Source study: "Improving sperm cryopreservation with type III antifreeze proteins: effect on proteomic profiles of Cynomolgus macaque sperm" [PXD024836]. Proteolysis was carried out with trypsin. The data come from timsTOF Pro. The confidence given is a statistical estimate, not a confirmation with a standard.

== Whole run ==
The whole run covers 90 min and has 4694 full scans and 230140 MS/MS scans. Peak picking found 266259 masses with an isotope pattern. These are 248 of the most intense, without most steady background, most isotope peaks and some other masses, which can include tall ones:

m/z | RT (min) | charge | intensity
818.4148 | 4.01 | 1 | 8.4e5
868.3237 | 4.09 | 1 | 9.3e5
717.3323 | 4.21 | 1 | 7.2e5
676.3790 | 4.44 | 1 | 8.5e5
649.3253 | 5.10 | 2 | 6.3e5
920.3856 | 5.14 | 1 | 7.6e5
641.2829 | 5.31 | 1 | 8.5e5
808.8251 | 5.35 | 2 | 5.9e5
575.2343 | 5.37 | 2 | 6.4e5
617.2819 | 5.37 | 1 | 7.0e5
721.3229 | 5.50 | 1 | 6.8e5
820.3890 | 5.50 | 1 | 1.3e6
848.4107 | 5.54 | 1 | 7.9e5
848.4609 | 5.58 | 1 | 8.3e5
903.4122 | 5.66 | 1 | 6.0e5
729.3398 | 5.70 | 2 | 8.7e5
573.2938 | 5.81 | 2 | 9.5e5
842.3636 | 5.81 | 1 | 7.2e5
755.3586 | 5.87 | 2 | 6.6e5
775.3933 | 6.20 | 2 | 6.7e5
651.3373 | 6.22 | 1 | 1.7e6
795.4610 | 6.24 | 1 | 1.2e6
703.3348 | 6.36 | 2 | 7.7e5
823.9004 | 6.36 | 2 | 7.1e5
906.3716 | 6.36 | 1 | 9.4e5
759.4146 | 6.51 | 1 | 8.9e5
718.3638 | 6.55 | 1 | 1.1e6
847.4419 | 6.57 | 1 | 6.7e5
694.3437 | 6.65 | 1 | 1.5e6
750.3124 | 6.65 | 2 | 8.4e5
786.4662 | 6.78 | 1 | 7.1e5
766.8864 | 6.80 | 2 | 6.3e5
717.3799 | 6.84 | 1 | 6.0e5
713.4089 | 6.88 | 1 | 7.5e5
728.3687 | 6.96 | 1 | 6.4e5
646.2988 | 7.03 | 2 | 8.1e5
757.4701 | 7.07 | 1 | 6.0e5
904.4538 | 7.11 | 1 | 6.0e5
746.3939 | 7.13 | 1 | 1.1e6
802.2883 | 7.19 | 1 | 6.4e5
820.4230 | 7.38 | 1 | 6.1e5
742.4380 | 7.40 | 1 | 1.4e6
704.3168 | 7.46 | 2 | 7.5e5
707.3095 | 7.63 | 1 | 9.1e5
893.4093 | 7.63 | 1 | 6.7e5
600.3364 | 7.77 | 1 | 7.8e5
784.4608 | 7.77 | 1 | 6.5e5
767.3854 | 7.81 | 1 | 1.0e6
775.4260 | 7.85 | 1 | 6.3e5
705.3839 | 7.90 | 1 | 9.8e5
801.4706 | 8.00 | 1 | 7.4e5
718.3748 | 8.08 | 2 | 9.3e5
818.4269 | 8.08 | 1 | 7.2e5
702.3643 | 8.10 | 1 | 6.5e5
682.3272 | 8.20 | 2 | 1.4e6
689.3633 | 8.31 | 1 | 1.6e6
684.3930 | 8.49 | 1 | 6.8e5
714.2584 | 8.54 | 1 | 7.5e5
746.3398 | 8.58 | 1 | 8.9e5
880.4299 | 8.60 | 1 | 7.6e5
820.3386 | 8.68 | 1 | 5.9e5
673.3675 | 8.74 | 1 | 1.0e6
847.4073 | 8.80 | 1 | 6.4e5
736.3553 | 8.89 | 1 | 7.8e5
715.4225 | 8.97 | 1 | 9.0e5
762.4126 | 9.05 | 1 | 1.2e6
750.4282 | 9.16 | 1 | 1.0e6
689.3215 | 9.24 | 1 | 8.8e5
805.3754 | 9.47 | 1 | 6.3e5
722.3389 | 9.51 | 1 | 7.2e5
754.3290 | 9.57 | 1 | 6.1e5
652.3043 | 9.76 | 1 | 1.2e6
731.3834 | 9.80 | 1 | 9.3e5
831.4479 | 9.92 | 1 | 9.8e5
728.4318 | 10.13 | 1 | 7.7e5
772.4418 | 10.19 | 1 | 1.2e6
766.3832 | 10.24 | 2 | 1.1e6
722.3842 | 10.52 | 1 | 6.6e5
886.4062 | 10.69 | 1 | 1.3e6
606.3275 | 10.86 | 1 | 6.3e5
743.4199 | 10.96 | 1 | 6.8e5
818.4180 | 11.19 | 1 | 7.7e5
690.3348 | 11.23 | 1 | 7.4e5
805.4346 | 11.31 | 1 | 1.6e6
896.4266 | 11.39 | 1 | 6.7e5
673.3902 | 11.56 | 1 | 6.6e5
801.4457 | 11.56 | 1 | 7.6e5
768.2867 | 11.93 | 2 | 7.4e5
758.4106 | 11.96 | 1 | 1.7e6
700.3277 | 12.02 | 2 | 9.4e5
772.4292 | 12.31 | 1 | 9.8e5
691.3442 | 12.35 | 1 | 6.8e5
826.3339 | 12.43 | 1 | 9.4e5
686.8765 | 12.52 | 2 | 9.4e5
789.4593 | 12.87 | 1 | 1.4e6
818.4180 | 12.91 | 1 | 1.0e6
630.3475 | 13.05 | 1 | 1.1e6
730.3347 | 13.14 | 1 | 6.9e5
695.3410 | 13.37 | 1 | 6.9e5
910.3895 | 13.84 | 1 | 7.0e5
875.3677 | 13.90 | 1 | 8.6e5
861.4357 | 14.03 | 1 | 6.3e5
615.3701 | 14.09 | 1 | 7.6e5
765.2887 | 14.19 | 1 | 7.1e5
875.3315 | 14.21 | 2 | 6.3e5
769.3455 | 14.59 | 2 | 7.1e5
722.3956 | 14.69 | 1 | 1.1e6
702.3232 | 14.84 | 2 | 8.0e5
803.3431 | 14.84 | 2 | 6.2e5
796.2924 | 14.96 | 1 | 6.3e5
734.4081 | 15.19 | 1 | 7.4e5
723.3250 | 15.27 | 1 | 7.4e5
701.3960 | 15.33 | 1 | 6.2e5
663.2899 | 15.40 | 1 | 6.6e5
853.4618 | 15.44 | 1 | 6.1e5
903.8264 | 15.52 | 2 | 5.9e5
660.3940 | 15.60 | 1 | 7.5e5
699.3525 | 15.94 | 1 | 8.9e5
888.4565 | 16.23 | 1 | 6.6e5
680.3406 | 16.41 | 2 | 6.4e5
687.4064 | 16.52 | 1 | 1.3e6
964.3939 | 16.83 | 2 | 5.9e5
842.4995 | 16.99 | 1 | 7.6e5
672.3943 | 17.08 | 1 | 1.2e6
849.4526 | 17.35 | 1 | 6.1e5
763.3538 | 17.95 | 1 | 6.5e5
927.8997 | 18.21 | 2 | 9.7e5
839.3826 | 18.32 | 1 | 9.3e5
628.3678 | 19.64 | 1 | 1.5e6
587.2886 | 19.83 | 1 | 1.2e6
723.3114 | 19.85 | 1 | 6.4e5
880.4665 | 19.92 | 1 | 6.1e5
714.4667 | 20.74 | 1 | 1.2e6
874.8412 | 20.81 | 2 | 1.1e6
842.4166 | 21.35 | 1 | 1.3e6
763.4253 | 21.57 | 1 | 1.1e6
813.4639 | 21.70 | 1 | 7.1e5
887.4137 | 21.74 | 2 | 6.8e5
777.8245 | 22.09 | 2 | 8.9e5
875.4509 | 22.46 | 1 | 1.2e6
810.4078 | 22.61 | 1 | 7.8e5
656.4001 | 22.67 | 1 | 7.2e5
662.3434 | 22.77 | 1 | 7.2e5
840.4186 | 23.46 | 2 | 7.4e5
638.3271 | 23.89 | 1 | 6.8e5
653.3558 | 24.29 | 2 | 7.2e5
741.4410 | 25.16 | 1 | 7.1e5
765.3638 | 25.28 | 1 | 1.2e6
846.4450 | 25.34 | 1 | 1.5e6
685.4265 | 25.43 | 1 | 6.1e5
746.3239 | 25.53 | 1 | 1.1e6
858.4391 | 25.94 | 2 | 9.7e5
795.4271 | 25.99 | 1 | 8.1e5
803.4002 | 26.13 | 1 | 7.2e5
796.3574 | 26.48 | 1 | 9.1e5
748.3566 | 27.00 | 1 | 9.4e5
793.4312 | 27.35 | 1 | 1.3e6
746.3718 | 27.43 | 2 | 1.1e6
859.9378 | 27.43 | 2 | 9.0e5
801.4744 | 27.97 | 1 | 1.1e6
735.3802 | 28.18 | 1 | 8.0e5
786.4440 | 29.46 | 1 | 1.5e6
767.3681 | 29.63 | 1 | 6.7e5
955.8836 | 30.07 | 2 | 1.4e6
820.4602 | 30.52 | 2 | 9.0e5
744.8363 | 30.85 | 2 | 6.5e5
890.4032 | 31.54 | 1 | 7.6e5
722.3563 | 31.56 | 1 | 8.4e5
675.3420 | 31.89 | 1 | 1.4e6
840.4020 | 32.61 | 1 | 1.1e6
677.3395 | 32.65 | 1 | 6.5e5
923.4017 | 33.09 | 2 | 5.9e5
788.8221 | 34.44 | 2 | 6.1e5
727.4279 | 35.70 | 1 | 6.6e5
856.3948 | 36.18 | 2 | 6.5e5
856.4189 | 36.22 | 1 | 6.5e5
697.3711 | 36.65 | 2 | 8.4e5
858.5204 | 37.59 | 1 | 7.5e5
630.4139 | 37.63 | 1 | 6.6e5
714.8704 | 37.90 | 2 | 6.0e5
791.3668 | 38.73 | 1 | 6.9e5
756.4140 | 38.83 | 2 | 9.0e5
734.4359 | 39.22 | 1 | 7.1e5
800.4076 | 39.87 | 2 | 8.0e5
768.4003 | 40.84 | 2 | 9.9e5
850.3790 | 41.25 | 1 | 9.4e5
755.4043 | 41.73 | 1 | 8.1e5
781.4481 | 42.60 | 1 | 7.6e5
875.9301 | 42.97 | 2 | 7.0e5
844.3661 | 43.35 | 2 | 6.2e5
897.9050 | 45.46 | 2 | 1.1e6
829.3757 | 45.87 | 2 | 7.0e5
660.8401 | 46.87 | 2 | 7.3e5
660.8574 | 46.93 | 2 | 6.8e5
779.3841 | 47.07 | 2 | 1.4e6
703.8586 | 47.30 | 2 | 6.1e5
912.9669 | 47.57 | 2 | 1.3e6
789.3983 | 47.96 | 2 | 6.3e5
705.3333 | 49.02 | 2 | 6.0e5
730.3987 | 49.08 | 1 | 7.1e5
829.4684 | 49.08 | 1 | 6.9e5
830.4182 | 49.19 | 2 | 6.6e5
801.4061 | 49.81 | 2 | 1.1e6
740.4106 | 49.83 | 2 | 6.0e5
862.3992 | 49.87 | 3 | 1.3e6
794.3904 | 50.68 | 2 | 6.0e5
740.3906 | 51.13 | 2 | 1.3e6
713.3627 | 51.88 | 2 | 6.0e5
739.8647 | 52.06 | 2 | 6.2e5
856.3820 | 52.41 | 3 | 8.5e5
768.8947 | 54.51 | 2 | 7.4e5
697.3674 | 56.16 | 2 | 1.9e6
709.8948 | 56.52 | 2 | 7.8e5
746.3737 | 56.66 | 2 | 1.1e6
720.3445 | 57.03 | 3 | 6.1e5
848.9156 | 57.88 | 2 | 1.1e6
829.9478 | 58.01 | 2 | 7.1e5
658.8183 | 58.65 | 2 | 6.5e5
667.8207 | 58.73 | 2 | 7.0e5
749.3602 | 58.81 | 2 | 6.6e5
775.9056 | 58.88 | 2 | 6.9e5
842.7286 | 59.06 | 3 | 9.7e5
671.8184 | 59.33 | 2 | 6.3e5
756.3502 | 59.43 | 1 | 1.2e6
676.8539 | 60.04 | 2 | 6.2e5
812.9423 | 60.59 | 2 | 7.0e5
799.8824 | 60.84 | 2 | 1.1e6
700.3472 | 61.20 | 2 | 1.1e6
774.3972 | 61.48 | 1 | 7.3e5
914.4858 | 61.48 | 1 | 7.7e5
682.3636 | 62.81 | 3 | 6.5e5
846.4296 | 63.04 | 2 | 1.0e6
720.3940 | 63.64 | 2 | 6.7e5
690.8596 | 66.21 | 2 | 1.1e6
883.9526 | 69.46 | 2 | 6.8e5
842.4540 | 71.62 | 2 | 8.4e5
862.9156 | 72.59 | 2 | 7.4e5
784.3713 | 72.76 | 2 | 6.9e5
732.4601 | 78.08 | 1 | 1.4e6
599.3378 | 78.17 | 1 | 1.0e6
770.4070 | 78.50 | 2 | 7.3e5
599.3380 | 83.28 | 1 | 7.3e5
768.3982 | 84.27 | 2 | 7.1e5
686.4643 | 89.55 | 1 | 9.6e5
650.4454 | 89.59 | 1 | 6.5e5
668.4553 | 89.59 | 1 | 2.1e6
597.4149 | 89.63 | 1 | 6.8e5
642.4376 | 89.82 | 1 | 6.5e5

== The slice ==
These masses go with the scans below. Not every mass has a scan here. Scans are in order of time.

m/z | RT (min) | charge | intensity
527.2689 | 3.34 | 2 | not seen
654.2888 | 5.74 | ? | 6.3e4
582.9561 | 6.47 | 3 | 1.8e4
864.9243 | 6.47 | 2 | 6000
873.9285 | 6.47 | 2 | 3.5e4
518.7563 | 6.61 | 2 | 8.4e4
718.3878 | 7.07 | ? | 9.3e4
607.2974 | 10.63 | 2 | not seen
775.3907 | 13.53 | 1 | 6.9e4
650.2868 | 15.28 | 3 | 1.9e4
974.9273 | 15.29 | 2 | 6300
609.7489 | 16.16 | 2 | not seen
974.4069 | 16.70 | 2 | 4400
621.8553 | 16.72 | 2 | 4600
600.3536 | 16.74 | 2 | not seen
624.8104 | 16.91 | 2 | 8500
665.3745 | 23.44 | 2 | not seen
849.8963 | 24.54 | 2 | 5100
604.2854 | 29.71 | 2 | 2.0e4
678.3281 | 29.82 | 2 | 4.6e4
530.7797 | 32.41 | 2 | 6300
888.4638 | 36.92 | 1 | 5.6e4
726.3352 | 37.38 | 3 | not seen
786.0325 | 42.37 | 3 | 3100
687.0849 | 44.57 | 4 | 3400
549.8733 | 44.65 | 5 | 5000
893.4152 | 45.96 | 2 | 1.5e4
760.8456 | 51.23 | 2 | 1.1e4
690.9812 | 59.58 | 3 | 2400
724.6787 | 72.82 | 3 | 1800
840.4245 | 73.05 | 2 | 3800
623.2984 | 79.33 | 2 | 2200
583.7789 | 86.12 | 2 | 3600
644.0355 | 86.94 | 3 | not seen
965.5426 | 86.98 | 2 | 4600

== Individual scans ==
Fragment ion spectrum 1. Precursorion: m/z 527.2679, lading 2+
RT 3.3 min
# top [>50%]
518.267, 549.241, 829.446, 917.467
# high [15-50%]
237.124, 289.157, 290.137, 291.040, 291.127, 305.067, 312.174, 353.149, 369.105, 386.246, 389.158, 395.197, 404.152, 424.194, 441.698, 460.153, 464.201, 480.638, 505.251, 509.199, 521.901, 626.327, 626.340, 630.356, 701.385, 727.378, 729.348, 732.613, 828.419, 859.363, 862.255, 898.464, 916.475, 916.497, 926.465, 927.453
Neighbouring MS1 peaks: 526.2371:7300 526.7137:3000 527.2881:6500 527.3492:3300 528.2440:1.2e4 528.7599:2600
Call: HSQAIVENR
Match probability: 99%
Alternatives: nothing close
Peak labels:
- 289.157: y2
- 353.149: b3
- 424.194: b4
- 518.267: p-H2O 2+
- 630.356: y5
- 701.385: y6
- 829.446: y7
- 898.464: y8-H2O
- 916.475: y8

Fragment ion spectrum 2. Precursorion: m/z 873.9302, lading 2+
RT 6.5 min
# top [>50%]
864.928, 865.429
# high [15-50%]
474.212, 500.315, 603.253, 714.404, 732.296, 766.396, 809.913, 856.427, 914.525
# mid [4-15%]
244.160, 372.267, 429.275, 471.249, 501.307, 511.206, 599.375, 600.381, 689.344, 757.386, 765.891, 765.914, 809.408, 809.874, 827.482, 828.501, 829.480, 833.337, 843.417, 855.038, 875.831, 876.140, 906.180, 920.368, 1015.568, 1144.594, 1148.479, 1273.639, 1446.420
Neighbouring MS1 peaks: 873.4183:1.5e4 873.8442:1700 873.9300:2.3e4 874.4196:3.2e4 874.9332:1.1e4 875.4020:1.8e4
Call: ESKEEETSIDVAGKPK
Match probability: 99%
Alternatives: nothing close
Peak labels:
- 244.160: y2
- 429.275: y4
- 474.212: b4
- 500.315: y5
- 599.375: y6
- 603.253: b5
- 714.404: y7
- 732.296: b6
- 757.386: y14-NH3 2+
- 765.891: y14 2+
- 809.408: y15 2+
- 809.913: y15 2+ 13C
- 827.482: y8
- 833.337: b7
- 864.928: p-H2O 2+
- 865.429: p-NH3 2+
- 914.525: y9
- 920.368: b8
- 1015.568: y10
- 1144.594: y11
- 1148.479: b10
- 1273.639: y12

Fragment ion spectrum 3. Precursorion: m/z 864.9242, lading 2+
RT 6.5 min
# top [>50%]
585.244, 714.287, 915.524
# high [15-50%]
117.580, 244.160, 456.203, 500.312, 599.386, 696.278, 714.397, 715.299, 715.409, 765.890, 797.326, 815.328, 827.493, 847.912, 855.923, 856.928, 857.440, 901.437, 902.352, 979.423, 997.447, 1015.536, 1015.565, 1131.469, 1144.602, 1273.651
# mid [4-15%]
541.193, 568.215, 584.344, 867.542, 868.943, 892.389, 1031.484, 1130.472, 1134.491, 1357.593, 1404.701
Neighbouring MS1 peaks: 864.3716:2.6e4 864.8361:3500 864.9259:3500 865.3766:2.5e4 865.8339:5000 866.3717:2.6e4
Relative to scan 2, this peptide measures about 18.01 Da lighter. The peaks in common include scan 2's y5, y6, y7, y8, y10, y11, y12 and y14 2+. Shifted by that mass: scan 2's b4 to 456.203, b5 to 585.244, b6 to 714.287, b7 to 815.328, b8 to 902.352.
Call: (pyro)-ESKEEETSIDVAGKPK
Match probability: 75%
Alternatives: none of these (25%)
Peak labels:
- 244.160: y2
- 456.203: b4
- 500.312: y5
- 568.215: b5-NH3
- 585.244: b5
- 599.386: y6
- 696.278: b6-H2O
- 714.287: b6
- 714.397: y7
- 765.890: y14 2+
- 797.326: b7-H2O
- 815.328: b7
- 827.493: y8
- 855.923: p-H2O 2+
- 902.352: b8
- 997.447: b9-H2O
- 1015.565: y10
- 1130.472: b10
- 1131.469: b10 13C
- 1144.602: y11
- 1273.651: y12
- 1357.593: b13

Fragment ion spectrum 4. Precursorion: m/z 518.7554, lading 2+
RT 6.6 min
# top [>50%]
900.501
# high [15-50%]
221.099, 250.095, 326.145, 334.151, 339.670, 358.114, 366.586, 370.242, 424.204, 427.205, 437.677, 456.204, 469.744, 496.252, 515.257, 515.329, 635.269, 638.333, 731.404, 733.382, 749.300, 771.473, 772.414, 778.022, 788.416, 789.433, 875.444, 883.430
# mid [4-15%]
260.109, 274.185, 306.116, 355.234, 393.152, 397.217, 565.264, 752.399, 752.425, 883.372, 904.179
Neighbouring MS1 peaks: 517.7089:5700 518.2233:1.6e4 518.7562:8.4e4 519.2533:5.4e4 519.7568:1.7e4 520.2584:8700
Call: (pyro)-EHGSELNLR
Match probability: 45%
Alternatives: none of these (55%)
Peak labels:
- 221.099: a2
- 306.116: b3
- 393.152: b4
- 515.329: y4
- 635.269: b6
- 731.404: y6
- 788.416: y7

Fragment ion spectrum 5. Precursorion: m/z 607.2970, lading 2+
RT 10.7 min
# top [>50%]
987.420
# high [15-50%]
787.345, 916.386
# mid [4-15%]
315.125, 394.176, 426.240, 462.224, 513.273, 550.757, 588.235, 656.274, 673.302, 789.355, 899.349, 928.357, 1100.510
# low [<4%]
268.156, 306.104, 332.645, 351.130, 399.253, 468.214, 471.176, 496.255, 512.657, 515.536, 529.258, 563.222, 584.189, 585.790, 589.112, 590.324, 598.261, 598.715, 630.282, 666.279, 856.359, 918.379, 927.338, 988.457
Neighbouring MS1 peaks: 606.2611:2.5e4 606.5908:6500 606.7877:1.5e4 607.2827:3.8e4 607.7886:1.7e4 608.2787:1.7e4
Call: LLAENC(cam)SPGPR
Match probability: 99%
Alternatives: nothing close
Peak labels:
- 315.125: int AEN
- 394.176: y7 2+
- 426.240: y4
- 513.273: y5
- 550.757: y10 2+
- 656.274: y6-NH3
- 673.302: y6
- 787.345: y7
- 916.386: y8
- 987.420: y9
- 1100.510: y10

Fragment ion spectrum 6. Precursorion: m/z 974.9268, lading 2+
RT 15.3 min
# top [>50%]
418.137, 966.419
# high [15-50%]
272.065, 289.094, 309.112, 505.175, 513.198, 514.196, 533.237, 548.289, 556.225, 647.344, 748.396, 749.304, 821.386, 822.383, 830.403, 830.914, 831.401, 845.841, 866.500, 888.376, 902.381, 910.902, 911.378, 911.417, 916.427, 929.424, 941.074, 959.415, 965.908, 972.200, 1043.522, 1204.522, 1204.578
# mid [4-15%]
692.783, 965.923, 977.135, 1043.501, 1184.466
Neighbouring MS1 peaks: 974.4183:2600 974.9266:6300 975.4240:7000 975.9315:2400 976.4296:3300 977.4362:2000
Call: EC(cam)QISQC(cam)GTHTVC(cam)QLK
Match probability: 75%
Alternatives: none of these (25%)
Peak labels:
- 272.065: b2-H2O
- 289.094: int C(cam)Q
- 418.137: b3
- 514.196: b4-NH3
- 548.289: y4
- 647.344: y5
- 692.783: b12-NH3 2+
- 748.396: y6
- 821.386: y14-H2O 2+
- 830.403: y14 2+
- 965.923: p-H2O 2+
- 966.419: p-NH3 2+
- 1043.522: y9
- 1184.466: b10-NH3

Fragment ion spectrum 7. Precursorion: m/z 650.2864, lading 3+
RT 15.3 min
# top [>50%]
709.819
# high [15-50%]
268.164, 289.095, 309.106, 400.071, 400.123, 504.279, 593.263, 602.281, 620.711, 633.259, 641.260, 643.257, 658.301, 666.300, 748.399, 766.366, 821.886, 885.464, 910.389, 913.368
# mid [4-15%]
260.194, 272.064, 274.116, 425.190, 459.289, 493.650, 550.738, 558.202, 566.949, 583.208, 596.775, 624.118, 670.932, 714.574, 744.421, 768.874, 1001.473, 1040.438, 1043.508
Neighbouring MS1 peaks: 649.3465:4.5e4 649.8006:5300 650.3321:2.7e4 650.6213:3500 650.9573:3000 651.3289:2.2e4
Call: EC(cam)QISQC(cam)GTHTVC(cam)QLK
Match probability: 90%
Alternatives: nothing close
Peak labels:
- 260.194: y2
- 272.064: b2-H2O
- 289.095: int C(cam)Q
- 400.123: b3-H2O
- 602.281: y10 2+
- 643.257: b11-NH3 2+
- 666.300: y11 2+
- 709.819: y12 2+
- 748.399: y6
- 766.366: y13 2+
- 821.886: y14-NH3 2+
- 885.464: y7
- 1043.508: y9

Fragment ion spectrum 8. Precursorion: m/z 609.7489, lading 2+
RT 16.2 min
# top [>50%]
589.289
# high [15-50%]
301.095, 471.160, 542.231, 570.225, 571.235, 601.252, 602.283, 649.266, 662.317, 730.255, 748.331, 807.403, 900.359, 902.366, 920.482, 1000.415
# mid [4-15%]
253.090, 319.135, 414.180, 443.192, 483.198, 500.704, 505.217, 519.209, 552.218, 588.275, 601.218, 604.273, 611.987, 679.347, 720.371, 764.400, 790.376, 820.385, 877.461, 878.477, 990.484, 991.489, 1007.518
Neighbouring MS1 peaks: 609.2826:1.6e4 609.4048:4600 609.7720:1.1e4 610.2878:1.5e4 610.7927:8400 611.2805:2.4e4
Call: SMDHVC(cam)LGHY
Match probability: 99%
Alternatives: nothing close
Peak labels:
- 319.135: y2
- 443.192: y7 2+
- 471.160: b4
- 483.198: int MDHV
- 500.704: y8 2+
- 519.209: b9 2+
- 542.231: a5
- 552.218: b5-H2O
- 570.225: b5
- 649.266: y5
- 730.255: b6
- 748.331: y6
- 900.359: b8
- 1000.415: y8

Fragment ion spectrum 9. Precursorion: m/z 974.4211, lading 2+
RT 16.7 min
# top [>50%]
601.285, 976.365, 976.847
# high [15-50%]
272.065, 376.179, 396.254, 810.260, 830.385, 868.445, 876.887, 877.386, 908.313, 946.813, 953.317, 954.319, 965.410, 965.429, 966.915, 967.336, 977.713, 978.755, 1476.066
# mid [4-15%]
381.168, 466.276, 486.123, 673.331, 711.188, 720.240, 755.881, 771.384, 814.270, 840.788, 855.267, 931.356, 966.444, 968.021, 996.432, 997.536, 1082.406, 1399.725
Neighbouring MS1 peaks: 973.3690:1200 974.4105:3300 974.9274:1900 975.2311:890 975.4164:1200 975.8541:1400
Call: EC(cam)MEC(cam)LEKPVAPQNDK
Match probability: 90%
Alternatives: nothing close
Peak labels:
- 272.065: b2-H2O
- 376.179: y3
- 601.285: y5
- 771.384: y7
- 868.445: y8
- 965.429: p-H2O 2+

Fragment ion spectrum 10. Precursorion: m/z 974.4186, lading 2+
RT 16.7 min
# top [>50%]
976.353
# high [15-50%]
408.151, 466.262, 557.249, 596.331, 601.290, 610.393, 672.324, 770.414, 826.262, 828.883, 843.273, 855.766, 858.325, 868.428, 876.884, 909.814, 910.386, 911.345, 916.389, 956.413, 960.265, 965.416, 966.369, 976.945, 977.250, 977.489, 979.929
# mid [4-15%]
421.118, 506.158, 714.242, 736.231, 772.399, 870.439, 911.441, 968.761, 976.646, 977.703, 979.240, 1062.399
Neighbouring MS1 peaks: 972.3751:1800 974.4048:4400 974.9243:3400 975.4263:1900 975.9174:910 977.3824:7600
Call: EC(cam)MEC(cam)LEKPVAPQNDK
Match probability: 60%
Alternatives: none of these (40%)
Peak labels:
- 421.118: b3
- 601.290: y5
- 672.324: y6
- 965.416: p-H2O 2+
- 1062.399: b8-H2O

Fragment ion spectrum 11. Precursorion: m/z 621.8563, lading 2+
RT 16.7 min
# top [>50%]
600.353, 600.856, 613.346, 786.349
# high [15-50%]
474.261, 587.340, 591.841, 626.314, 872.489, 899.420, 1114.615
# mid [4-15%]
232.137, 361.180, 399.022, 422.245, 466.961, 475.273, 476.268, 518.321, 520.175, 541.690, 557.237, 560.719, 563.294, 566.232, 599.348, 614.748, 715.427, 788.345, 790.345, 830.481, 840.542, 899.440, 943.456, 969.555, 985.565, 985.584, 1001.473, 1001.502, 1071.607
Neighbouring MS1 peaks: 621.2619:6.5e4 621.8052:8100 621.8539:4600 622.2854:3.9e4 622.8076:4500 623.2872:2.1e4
Call: KELNK(carb)ILEGR
Match probability: 85%
Alternatives: none of these (15%)
Peak labels:
- 232.137: y2
- 361.180: y3
- 474.261: y4
- 587.340: y5
- 613.346: p-NH3 2+
- 872.489: y7
- 985.584: y8
- 1114.615: y9

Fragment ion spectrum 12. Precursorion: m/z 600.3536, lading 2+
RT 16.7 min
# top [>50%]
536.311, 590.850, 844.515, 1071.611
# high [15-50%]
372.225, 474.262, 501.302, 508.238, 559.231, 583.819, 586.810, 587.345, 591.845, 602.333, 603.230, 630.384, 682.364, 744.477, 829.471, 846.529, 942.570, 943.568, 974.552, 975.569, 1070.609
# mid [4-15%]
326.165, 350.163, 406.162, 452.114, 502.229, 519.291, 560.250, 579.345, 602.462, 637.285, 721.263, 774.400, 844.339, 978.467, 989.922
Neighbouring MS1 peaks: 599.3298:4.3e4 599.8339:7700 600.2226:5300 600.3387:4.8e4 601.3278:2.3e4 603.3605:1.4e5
Compared with scan 11, this peptide measures about 43.01 Da lighter. Shared peaks include scan 11's y4 and y5. Shifted by that mass: scan 11's y8 to 942.570, y9 to 1071.611.
Call: KELNKILEGR
Match probability: 90%
Alternatives: nothing close
Peak labels:
- 474.262: y4
- 536.311: y9 2+
- 587.345: y5
- 591.845: p-NH3 2+
- 942.570: y8
- 1071.611: y9

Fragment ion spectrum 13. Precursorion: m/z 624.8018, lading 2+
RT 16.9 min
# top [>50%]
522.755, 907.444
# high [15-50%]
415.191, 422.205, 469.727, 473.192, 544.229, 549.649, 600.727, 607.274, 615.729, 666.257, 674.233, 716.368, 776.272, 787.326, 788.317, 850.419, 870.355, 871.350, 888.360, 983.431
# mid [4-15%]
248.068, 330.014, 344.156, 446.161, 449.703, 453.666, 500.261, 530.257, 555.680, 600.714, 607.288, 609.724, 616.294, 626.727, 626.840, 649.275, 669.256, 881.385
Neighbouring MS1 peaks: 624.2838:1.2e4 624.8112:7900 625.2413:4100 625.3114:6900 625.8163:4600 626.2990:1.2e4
Call: GFHGDC(cam)LTLTK
Match probability: 99%
Alternatives: nothing close
Peak labels:
- 522.755: y9 2+
- 616.294: p-NH3 2+
- 674.233: b6
- 787.326: b7
- 850.419: y7
- 870.355: b8-H2O
- 888.360: b8
- 907.444: y8
- 983.431: b9-H2O

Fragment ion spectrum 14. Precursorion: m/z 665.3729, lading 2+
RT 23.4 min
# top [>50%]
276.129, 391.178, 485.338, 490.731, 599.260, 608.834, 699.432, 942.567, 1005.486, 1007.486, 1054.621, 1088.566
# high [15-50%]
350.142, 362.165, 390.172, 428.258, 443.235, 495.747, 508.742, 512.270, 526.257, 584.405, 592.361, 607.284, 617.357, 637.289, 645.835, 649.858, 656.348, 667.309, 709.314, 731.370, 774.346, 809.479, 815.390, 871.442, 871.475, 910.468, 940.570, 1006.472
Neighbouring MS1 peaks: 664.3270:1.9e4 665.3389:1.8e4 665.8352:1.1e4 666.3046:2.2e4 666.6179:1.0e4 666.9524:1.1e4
Call: FQNIQDVPLKK
Match probability: 99%
Alternatives: nothing close
Peak labels:
- 276.129: b2
- 390.172: b3
- 485.338: y4
- 584.405: y5
- 699.432: y6
- 809.479: y7-H2O
- 940.570: y8
- 1054.621: y9

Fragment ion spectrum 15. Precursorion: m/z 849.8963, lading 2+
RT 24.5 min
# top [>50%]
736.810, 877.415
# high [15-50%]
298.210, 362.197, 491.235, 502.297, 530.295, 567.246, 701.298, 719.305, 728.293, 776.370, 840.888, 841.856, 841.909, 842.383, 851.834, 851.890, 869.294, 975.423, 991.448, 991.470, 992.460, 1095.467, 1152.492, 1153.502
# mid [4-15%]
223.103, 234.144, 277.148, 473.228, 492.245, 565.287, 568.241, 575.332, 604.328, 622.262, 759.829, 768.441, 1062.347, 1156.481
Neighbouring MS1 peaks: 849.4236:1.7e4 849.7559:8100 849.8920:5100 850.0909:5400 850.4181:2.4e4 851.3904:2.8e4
Call: LIASYC(cam)NTGDIEGASK
Match probability: 99%
Alternatives: nothing close
Peak labels:
- 234.144: y2
- 298.210: b3
- 362.197: y4
- 473.228: y5-H2O
- 491.235: y5
- 530.295: b5-H2O
- 567.246: y11-H2O 2+
- 604.328: y6
- 701.298: y13 2+
- 728.293: y14-NH3 2+
- 736.810: y14 2+
- 776.370: y8
- 840.888: p-H2O 2+
- 877.415: y9
- 991.470: y10
- 1095.467: b10

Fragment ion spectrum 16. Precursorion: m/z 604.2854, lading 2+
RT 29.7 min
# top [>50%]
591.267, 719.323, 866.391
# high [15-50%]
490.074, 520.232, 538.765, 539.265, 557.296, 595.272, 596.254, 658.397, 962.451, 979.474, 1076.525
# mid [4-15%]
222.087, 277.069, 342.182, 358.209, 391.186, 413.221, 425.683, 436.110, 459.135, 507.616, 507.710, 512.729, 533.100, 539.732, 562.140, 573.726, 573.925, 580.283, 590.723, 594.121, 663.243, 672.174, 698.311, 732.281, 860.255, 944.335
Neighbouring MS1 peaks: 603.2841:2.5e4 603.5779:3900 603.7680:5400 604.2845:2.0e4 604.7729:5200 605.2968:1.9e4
Call: MPLFQAETDR
Match probability: 99%
Alternatives: nothing close
Peak labels:
- 342.182: b3
- 358.209: int PLF
- 391.186: y3
- 520.232: y4
- 538.765: y9 2+
- 591.267: y5
- 719.323: y6
- 866.391: y7
- 962.451: y8-NH3
- 979.474: y8
- 1076.525: y9

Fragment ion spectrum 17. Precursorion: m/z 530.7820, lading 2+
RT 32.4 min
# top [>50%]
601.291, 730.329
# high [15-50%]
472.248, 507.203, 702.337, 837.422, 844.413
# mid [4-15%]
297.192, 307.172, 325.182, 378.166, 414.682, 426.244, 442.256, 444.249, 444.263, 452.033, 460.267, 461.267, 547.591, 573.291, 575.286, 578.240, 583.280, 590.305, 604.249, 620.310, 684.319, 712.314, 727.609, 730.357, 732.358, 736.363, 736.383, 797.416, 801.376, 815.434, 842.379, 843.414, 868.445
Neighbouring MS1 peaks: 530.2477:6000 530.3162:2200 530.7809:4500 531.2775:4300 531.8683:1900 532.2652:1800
Call: no reliable match

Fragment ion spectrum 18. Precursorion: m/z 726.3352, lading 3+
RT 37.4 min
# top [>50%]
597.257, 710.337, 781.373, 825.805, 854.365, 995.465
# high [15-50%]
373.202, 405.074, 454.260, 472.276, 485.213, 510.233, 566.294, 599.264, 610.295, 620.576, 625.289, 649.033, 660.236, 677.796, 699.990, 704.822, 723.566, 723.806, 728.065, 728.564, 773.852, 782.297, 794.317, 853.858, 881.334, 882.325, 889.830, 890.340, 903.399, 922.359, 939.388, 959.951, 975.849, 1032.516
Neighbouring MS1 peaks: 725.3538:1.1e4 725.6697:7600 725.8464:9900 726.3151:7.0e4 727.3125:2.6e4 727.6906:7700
Call: TSAIVC(cam)HPN(deam)GVAGMAISYDGR
Match probability: 80%
Alternatives: none of these (20%)
Peak labels:
- 373.202: b4
- 454.260: b5-H2O
- 472.276: b5
- 485.213: y9 2+
- 510.233: y4
- 597.257: y5
- 704.822: y14 2+
- 710.337: y6
- 781.373: y7

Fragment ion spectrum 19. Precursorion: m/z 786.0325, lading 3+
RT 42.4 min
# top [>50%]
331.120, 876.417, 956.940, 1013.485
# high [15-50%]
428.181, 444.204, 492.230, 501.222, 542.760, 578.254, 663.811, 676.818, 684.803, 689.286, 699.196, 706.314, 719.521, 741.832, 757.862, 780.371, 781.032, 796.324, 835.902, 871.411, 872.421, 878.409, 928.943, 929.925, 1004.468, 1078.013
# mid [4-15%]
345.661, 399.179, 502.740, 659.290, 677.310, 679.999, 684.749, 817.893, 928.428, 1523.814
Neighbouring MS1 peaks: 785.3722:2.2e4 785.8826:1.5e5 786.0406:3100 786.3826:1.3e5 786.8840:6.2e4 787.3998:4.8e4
Call: SNELGDAGVHC(cam)VLQGLQSPSC(cam)K
Match probability: 90%
Alternatives: nothing close
Peak labels:
- 331.120: b3
- 444.204: b4
- 501.222: b5
- 502.740: y9 2+
- 578.254: y5
- 676.818: b13 2+
- 689.286: y6-NH3
- 706.314: y6
- 780.371: p-NH3 3+
- 876.417: y8
- 928.428: y17 2+
- 956.940: y18 2+
- 1004.468: y9
- 1013.485: y19 2+
- 1078.013: y20 2+

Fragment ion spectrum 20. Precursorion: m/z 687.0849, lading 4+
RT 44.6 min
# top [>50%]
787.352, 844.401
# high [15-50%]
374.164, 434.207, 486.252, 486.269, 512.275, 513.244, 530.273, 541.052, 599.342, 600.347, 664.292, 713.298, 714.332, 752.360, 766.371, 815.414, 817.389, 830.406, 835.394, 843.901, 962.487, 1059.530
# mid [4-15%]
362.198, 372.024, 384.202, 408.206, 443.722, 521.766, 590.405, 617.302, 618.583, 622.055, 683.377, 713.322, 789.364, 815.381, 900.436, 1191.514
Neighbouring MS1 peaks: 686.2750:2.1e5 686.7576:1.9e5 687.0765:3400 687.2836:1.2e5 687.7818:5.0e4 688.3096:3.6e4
Call: FVHEAEK(carb)FRPC(cam)EIPFESLTTHK
Match probability: 35%
Alternatives: none of these (65%)
Peak labels:
- 384.202: b3
- 408.206: y7 2+
- 434.207: b7-NH3 2+
- 486.269: y4
- 513.244: b4
- 521.766: y9-NH3 2+
- 530.273: y9 2+
- 599.342: y5
- 713.322: b6
- 714.332: b11-NH3 2+
- 787.352: b12 2+
- 815.414: y7
- 835.394: b13-NH3 2+
- 843.901: b13 2+
- 962.487: y8
- 1059.530: y9

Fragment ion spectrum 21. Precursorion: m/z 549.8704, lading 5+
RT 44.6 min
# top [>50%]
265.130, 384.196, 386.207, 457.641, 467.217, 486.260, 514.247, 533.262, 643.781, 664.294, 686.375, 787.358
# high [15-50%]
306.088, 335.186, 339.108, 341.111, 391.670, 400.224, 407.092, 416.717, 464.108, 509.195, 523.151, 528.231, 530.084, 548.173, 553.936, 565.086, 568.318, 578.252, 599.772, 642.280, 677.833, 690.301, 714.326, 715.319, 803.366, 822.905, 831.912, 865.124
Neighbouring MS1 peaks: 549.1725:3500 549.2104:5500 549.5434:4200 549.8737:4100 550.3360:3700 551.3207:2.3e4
Call: no reliable match

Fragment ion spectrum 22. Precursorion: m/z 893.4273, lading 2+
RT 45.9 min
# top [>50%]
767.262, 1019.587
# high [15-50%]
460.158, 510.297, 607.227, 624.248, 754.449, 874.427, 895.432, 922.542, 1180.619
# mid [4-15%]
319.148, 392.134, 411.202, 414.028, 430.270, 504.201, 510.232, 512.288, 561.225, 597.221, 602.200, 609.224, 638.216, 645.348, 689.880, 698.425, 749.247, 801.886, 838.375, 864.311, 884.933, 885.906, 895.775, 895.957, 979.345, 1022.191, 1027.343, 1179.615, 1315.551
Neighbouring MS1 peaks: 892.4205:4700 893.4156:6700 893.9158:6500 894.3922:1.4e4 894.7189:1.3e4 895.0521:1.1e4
Call: SQEDFC(cam)PPAPNLALAR
Match probability: 90%
Alternatives: nothing close
Peak labels:
- 430.270: y4
- 460.158: b4
- 510.297: y10 2+
- 607.227: b5
- 749.247: b6-H2O
- 754.449: y7
- 767.262: b6
- 864.311: b7
- 922.542: y9
- 1019.587: y10
- 1179.615: y11

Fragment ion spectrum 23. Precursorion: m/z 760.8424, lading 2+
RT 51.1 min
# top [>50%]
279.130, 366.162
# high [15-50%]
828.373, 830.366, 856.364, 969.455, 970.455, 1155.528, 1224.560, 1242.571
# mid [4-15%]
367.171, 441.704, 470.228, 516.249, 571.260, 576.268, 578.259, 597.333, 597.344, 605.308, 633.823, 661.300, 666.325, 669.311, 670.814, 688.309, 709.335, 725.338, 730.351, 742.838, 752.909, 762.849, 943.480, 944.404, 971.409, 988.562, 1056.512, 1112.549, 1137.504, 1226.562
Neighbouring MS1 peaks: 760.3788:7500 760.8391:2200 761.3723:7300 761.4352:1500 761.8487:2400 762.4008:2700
Call: FQHTGPGMLWSPY
Match probability: 99%
Alternatives: nothing close
Peak labels:
- 279.130: y2
- 366.162: y3
- 367.171: int QHT
- 571.260: b5
- 578.259: b10 2+
- 661.300: b12-H2O 2+
- 725.338: b7
- 828.373: a8
- 856.364: b8
- 969.455: b9
- 1137.504: b10-H2O
- 1155.528: b10
- 1224.560: b11-H2O
- 1242.571: b11

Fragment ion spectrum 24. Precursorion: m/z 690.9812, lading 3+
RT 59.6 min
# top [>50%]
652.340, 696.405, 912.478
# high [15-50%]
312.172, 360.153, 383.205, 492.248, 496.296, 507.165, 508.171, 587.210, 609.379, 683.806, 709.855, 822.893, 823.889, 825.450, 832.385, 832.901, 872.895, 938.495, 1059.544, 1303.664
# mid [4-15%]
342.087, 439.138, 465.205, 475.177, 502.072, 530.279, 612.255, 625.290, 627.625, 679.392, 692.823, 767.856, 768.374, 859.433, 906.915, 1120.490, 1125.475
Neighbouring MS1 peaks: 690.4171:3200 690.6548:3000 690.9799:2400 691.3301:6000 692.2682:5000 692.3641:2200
Call: SSSFEDDPFFSESILAHR
Match probability: 99%
Alternatives: nothing close
Peak labels:
- 312.172: y2
- 360.153: int DPF
- 383.205: y3
- 475.177: int DDPF
- 496.296: y4
- 507.165: int FEDD
- 530.279: y9 2+
- 609.379: y5
- 652.340: y11 2+
- 679.392: y6-NH3
- 696.405: y6
- 709.855: y12 2+
- 822.893: y14-H2O 2+
- 825.450: y7
- 912.478: y8
- 1059.544: y9
- 1303.664: y11

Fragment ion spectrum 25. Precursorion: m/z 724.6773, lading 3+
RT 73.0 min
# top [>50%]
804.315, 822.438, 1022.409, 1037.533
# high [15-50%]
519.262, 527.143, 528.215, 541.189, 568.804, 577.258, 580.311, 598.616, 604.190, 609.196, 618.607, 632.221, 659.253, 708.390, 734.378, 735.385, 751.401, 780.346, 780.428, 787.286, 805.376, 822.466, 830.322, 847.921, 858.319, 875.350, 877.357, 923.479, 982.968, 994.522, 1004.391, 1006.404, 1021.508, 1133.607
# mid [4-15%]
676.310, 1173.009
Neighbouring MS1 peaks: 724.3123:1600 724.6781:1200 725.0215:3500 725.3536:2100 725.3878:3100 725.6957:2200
Call: TAC(cam)NVEEAFINTAK(carb)EIYR
Match probability: 40%
Alternatives: none of these (60%)
Peak labels:
- 519.262: y8 2+
- 528.215: b5-H2O
- 580.311: y4
- 734.378: y5-NH3
- 751.401: y5
- 787.286: b7-NH3
- 804.315: b7
- 805.376: y13-NH3 2+
- 822.438: y6
- 858.319: b8-NH3
- 875.350: b8
- 923.479: y7
- 1004.391: b9-H2O
- 1022.409: b9
- 1037.533: y8
- 1133.607: y9-NH3

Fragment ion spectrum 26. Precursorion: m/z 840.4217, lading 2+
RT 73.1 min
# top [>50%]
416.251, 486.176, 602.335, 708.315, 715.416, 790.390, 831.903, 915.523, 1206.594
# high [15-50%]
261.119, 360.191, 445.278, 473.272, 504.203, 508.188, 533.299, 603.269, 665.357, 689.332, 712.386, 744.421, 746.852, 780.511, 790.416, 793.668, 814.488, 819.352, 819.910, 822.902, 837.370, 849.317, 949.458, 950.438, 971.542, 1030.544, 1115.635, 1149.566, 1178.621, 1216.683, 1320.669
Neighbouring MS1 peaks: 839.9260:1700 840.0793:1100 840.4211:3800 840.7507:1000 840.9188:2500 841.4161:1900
Call: VPYLGSLLQPFSDDK isolated at M+1
Match probability: 85%
Alternatives: none of these (15%)
Peak labels:
- 360.191: b3
- 445.278: a4
- 473.272: b4
- 708.315: y6
- 712.386: b7-H2O
- 790.390: y14 2+
- 819.352: y7-NH3
- 949.458: y8
- 971.542: b9
- 1149.566: y10
- 1206.594: y11

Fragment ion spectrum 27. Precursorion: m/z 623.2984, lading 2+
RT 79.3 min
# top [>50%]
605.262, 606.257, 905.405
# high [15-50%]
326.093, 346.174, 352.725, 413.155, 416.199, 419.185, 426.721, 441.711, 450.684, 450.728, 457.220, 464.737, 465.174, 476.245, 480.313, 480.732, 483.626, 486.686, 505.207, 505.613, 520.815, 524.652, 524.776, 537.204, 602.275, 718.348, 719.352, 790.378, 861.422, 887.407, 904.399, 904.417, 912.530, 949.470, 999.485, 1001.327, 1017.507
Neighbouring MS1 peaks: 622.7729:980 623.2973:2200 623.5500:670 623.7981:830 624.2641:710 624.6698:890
Call: (ac)-SVLDALWEDR
Match probability: 99%
Alternatives: nothing close
Peak labels:
- 419.185: y3
- 457.220: b4
- 605.262: y4
- 718.348: y5
- 887.407: y7-NH3
- 904.417: y7
- 999.485: y8-H2O
- 1017.507: y8

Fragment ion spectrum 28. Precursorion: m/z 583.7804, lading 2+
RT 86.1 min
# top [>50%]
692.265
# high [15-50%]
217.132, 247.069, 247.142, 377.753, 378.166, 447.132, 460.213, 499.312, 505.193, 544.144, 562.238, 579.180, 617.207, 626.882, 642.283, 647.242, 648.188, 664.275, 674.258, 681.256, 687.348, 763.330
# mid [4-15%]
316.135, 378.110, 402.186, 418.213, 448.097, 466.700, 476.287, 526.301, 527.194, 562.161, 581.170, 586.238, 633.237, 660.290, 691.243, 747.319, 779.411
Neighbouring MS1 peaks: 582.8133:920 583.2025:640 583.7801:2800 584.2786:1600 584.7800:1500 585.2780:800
Call: unidentified

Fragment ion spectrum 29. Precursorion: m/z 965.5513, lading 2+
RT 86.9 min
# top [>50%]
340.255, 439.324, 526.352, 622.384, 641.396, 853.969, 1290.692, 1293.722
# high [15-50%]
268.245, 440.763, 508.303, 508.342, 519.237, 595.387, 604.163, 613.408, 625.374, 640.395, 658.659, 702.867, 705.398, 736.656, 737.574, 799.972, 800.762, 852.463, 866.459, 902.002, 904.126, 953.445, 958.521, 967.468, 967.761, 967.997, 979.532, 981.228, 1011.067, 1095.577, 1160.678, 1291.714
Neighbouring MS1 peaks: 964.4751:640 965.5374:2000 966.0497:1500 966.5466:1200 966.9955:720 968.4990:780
Call: LIIVSNPVDILSYVAWK
Match probability: 90%
Alternatives: nothing close
Peak labels:
- 340.255: b3
- 439.324: b4
- 508.342: b5-H2O
- 526.352: b5
- 622.384: b6-H2O
- 640.395: b6
- 702.867: y12 2+
- 852.463: y15 2+
- 866.459: y7
- 1160.678: b11-NH3
- 1290.692: y11

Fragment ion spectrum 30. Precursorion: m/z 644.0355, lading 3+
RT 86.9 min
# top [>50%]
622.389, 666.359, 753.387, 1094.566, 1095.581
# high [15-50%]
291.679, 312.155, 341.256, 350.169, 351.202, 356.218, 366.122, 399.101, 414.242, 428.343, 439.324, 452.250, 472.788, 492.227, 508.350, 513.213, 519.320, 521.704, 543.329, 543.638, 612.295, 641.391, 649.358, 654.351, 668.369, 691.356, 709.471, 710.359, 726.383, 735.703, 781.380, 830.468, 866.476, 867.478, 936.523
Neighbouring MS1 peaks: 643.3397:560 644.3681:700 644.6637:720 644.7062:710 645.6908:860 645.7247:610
Call: LIIVSNPVDILSYVAWK
Match probability: 90%
Alternatives: nothing close
Peak labels:
- 312.155: int PVD
- 350.169: int SYV
- 439.324: b4
- 508.350: b5-H2O
- 622.389: b6-H2O
- 666.359: y5
- 753.387: y6
- 866.476: y7

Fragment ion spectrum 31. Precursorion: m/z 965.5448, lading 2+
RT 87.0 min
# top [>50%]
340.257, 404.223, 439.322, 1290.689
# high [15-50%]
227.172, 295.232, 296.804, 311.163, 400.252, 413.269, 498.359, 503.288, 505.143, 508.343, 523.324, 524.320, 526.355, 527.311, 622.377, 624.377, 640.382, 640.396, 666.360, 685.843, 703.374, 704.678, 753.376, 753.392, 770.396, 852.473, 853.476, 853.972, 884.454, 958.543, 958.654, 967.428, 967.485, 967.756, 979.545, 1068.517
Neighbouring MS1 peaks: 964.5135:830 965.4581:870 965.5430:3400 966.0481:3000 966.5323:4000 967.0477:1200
The same neutral mass as scan 30, in a different charge state and at about the same time. The peaks in common include that scan's b4, y5 and y6.
Call: LIIVSNPVDILSYVAWK
Match probability: 99%
Alternatives: nothing close
Peak labels:
- 227.172: b2
- 340.257: b3
- 404.223: y3
- 413.269: int IIVS
- 439.322: b4
- 498.359: a5
- 503.288: y4
- 508.343: b5-H2O
- 526.355: b5
- 622.377: b6-H2O
- 640.396: b6
- 666.360: y5
- 753.392: y6
- 852.473: y15 2+
- 979.545: y8
- 1290.689: y11

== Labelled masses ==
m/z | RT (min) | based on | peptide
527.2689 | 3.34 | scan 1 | HSQAIVENR
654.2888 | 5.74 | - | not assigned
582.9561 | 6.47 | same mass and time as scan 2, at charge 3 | ESKEEETSIDVAGKPK
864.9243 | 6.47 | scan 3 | (pyro)-ESKEEETSIDVAGKPK (uncertain)
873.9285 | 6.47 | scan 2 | ESKEEETSIDVAGKPK
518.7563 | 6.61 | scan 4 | (pyro)-EHGSELNLR (only a guess)
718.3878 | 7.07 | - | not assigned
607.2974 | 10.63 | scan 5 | LLAENC(cam)SPGPR
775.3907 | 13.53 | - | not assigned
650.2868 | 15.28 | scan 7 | EC(cam)QISQC(cam)GTHTVC(cam)QLK
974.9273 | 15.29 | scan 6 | EC(cam)QISQC(cam)GTHTVC(cam)QLK (uncertain)
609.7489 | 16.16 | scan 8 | SMDHVC(cam)LGHY
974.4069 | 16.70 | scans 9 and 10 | EC(cam)MEC(cam)LEKPVAPQNDK
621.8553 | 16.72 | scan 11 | KELNK(carb)ILEGR
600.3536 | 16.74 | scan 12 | KELNKILEGR
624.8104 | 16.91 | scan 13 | GFHGDC(cam)LTLTK
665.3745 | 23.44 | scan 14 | FQNIQDVPLKK
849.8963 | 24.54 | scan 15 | LIASYC(cam)NTGDIEGASK
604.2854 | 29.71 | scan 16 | MPLFQAETDR
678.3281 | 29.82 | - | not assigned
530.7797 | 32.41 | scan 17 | not assigned
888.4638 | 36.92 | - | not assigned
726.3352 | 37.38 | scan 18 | TSAIVC(cam)HPN(deam)GVAGMAISYDGR (uncertain)
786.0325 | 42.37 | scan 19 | SNELGDAGVHC(cam)VLQGLQSPSC(cam)K
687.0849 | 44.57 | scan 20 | FVHEAEK(carb)FRPC(cam)EIPFESLTTHK (only a guess)
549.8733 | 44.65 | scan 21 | not assigned
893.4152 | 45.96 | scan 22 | SQEDFC(cam)PPAPNLALAR
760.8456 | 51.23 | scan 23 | FQHTGPGMLWSPY
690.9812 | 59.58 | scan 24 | SSSFEDDPFFSESILAHR
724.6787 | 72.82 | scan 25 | TAC(cam)NVEEAFINTAK(carb)EIYR (only a guess)
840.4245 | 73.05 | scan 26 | VPYLGSLLQPFSDDK isolated at M+1
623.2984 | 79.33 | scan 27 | (ac)-SVLDALWEDR
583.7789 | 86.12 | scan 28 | not assigned
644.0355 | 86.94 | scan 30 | LIIVSNPVDILSYVAWK
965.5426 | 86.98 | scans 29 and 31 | LIIVSNPVDILSYVAWK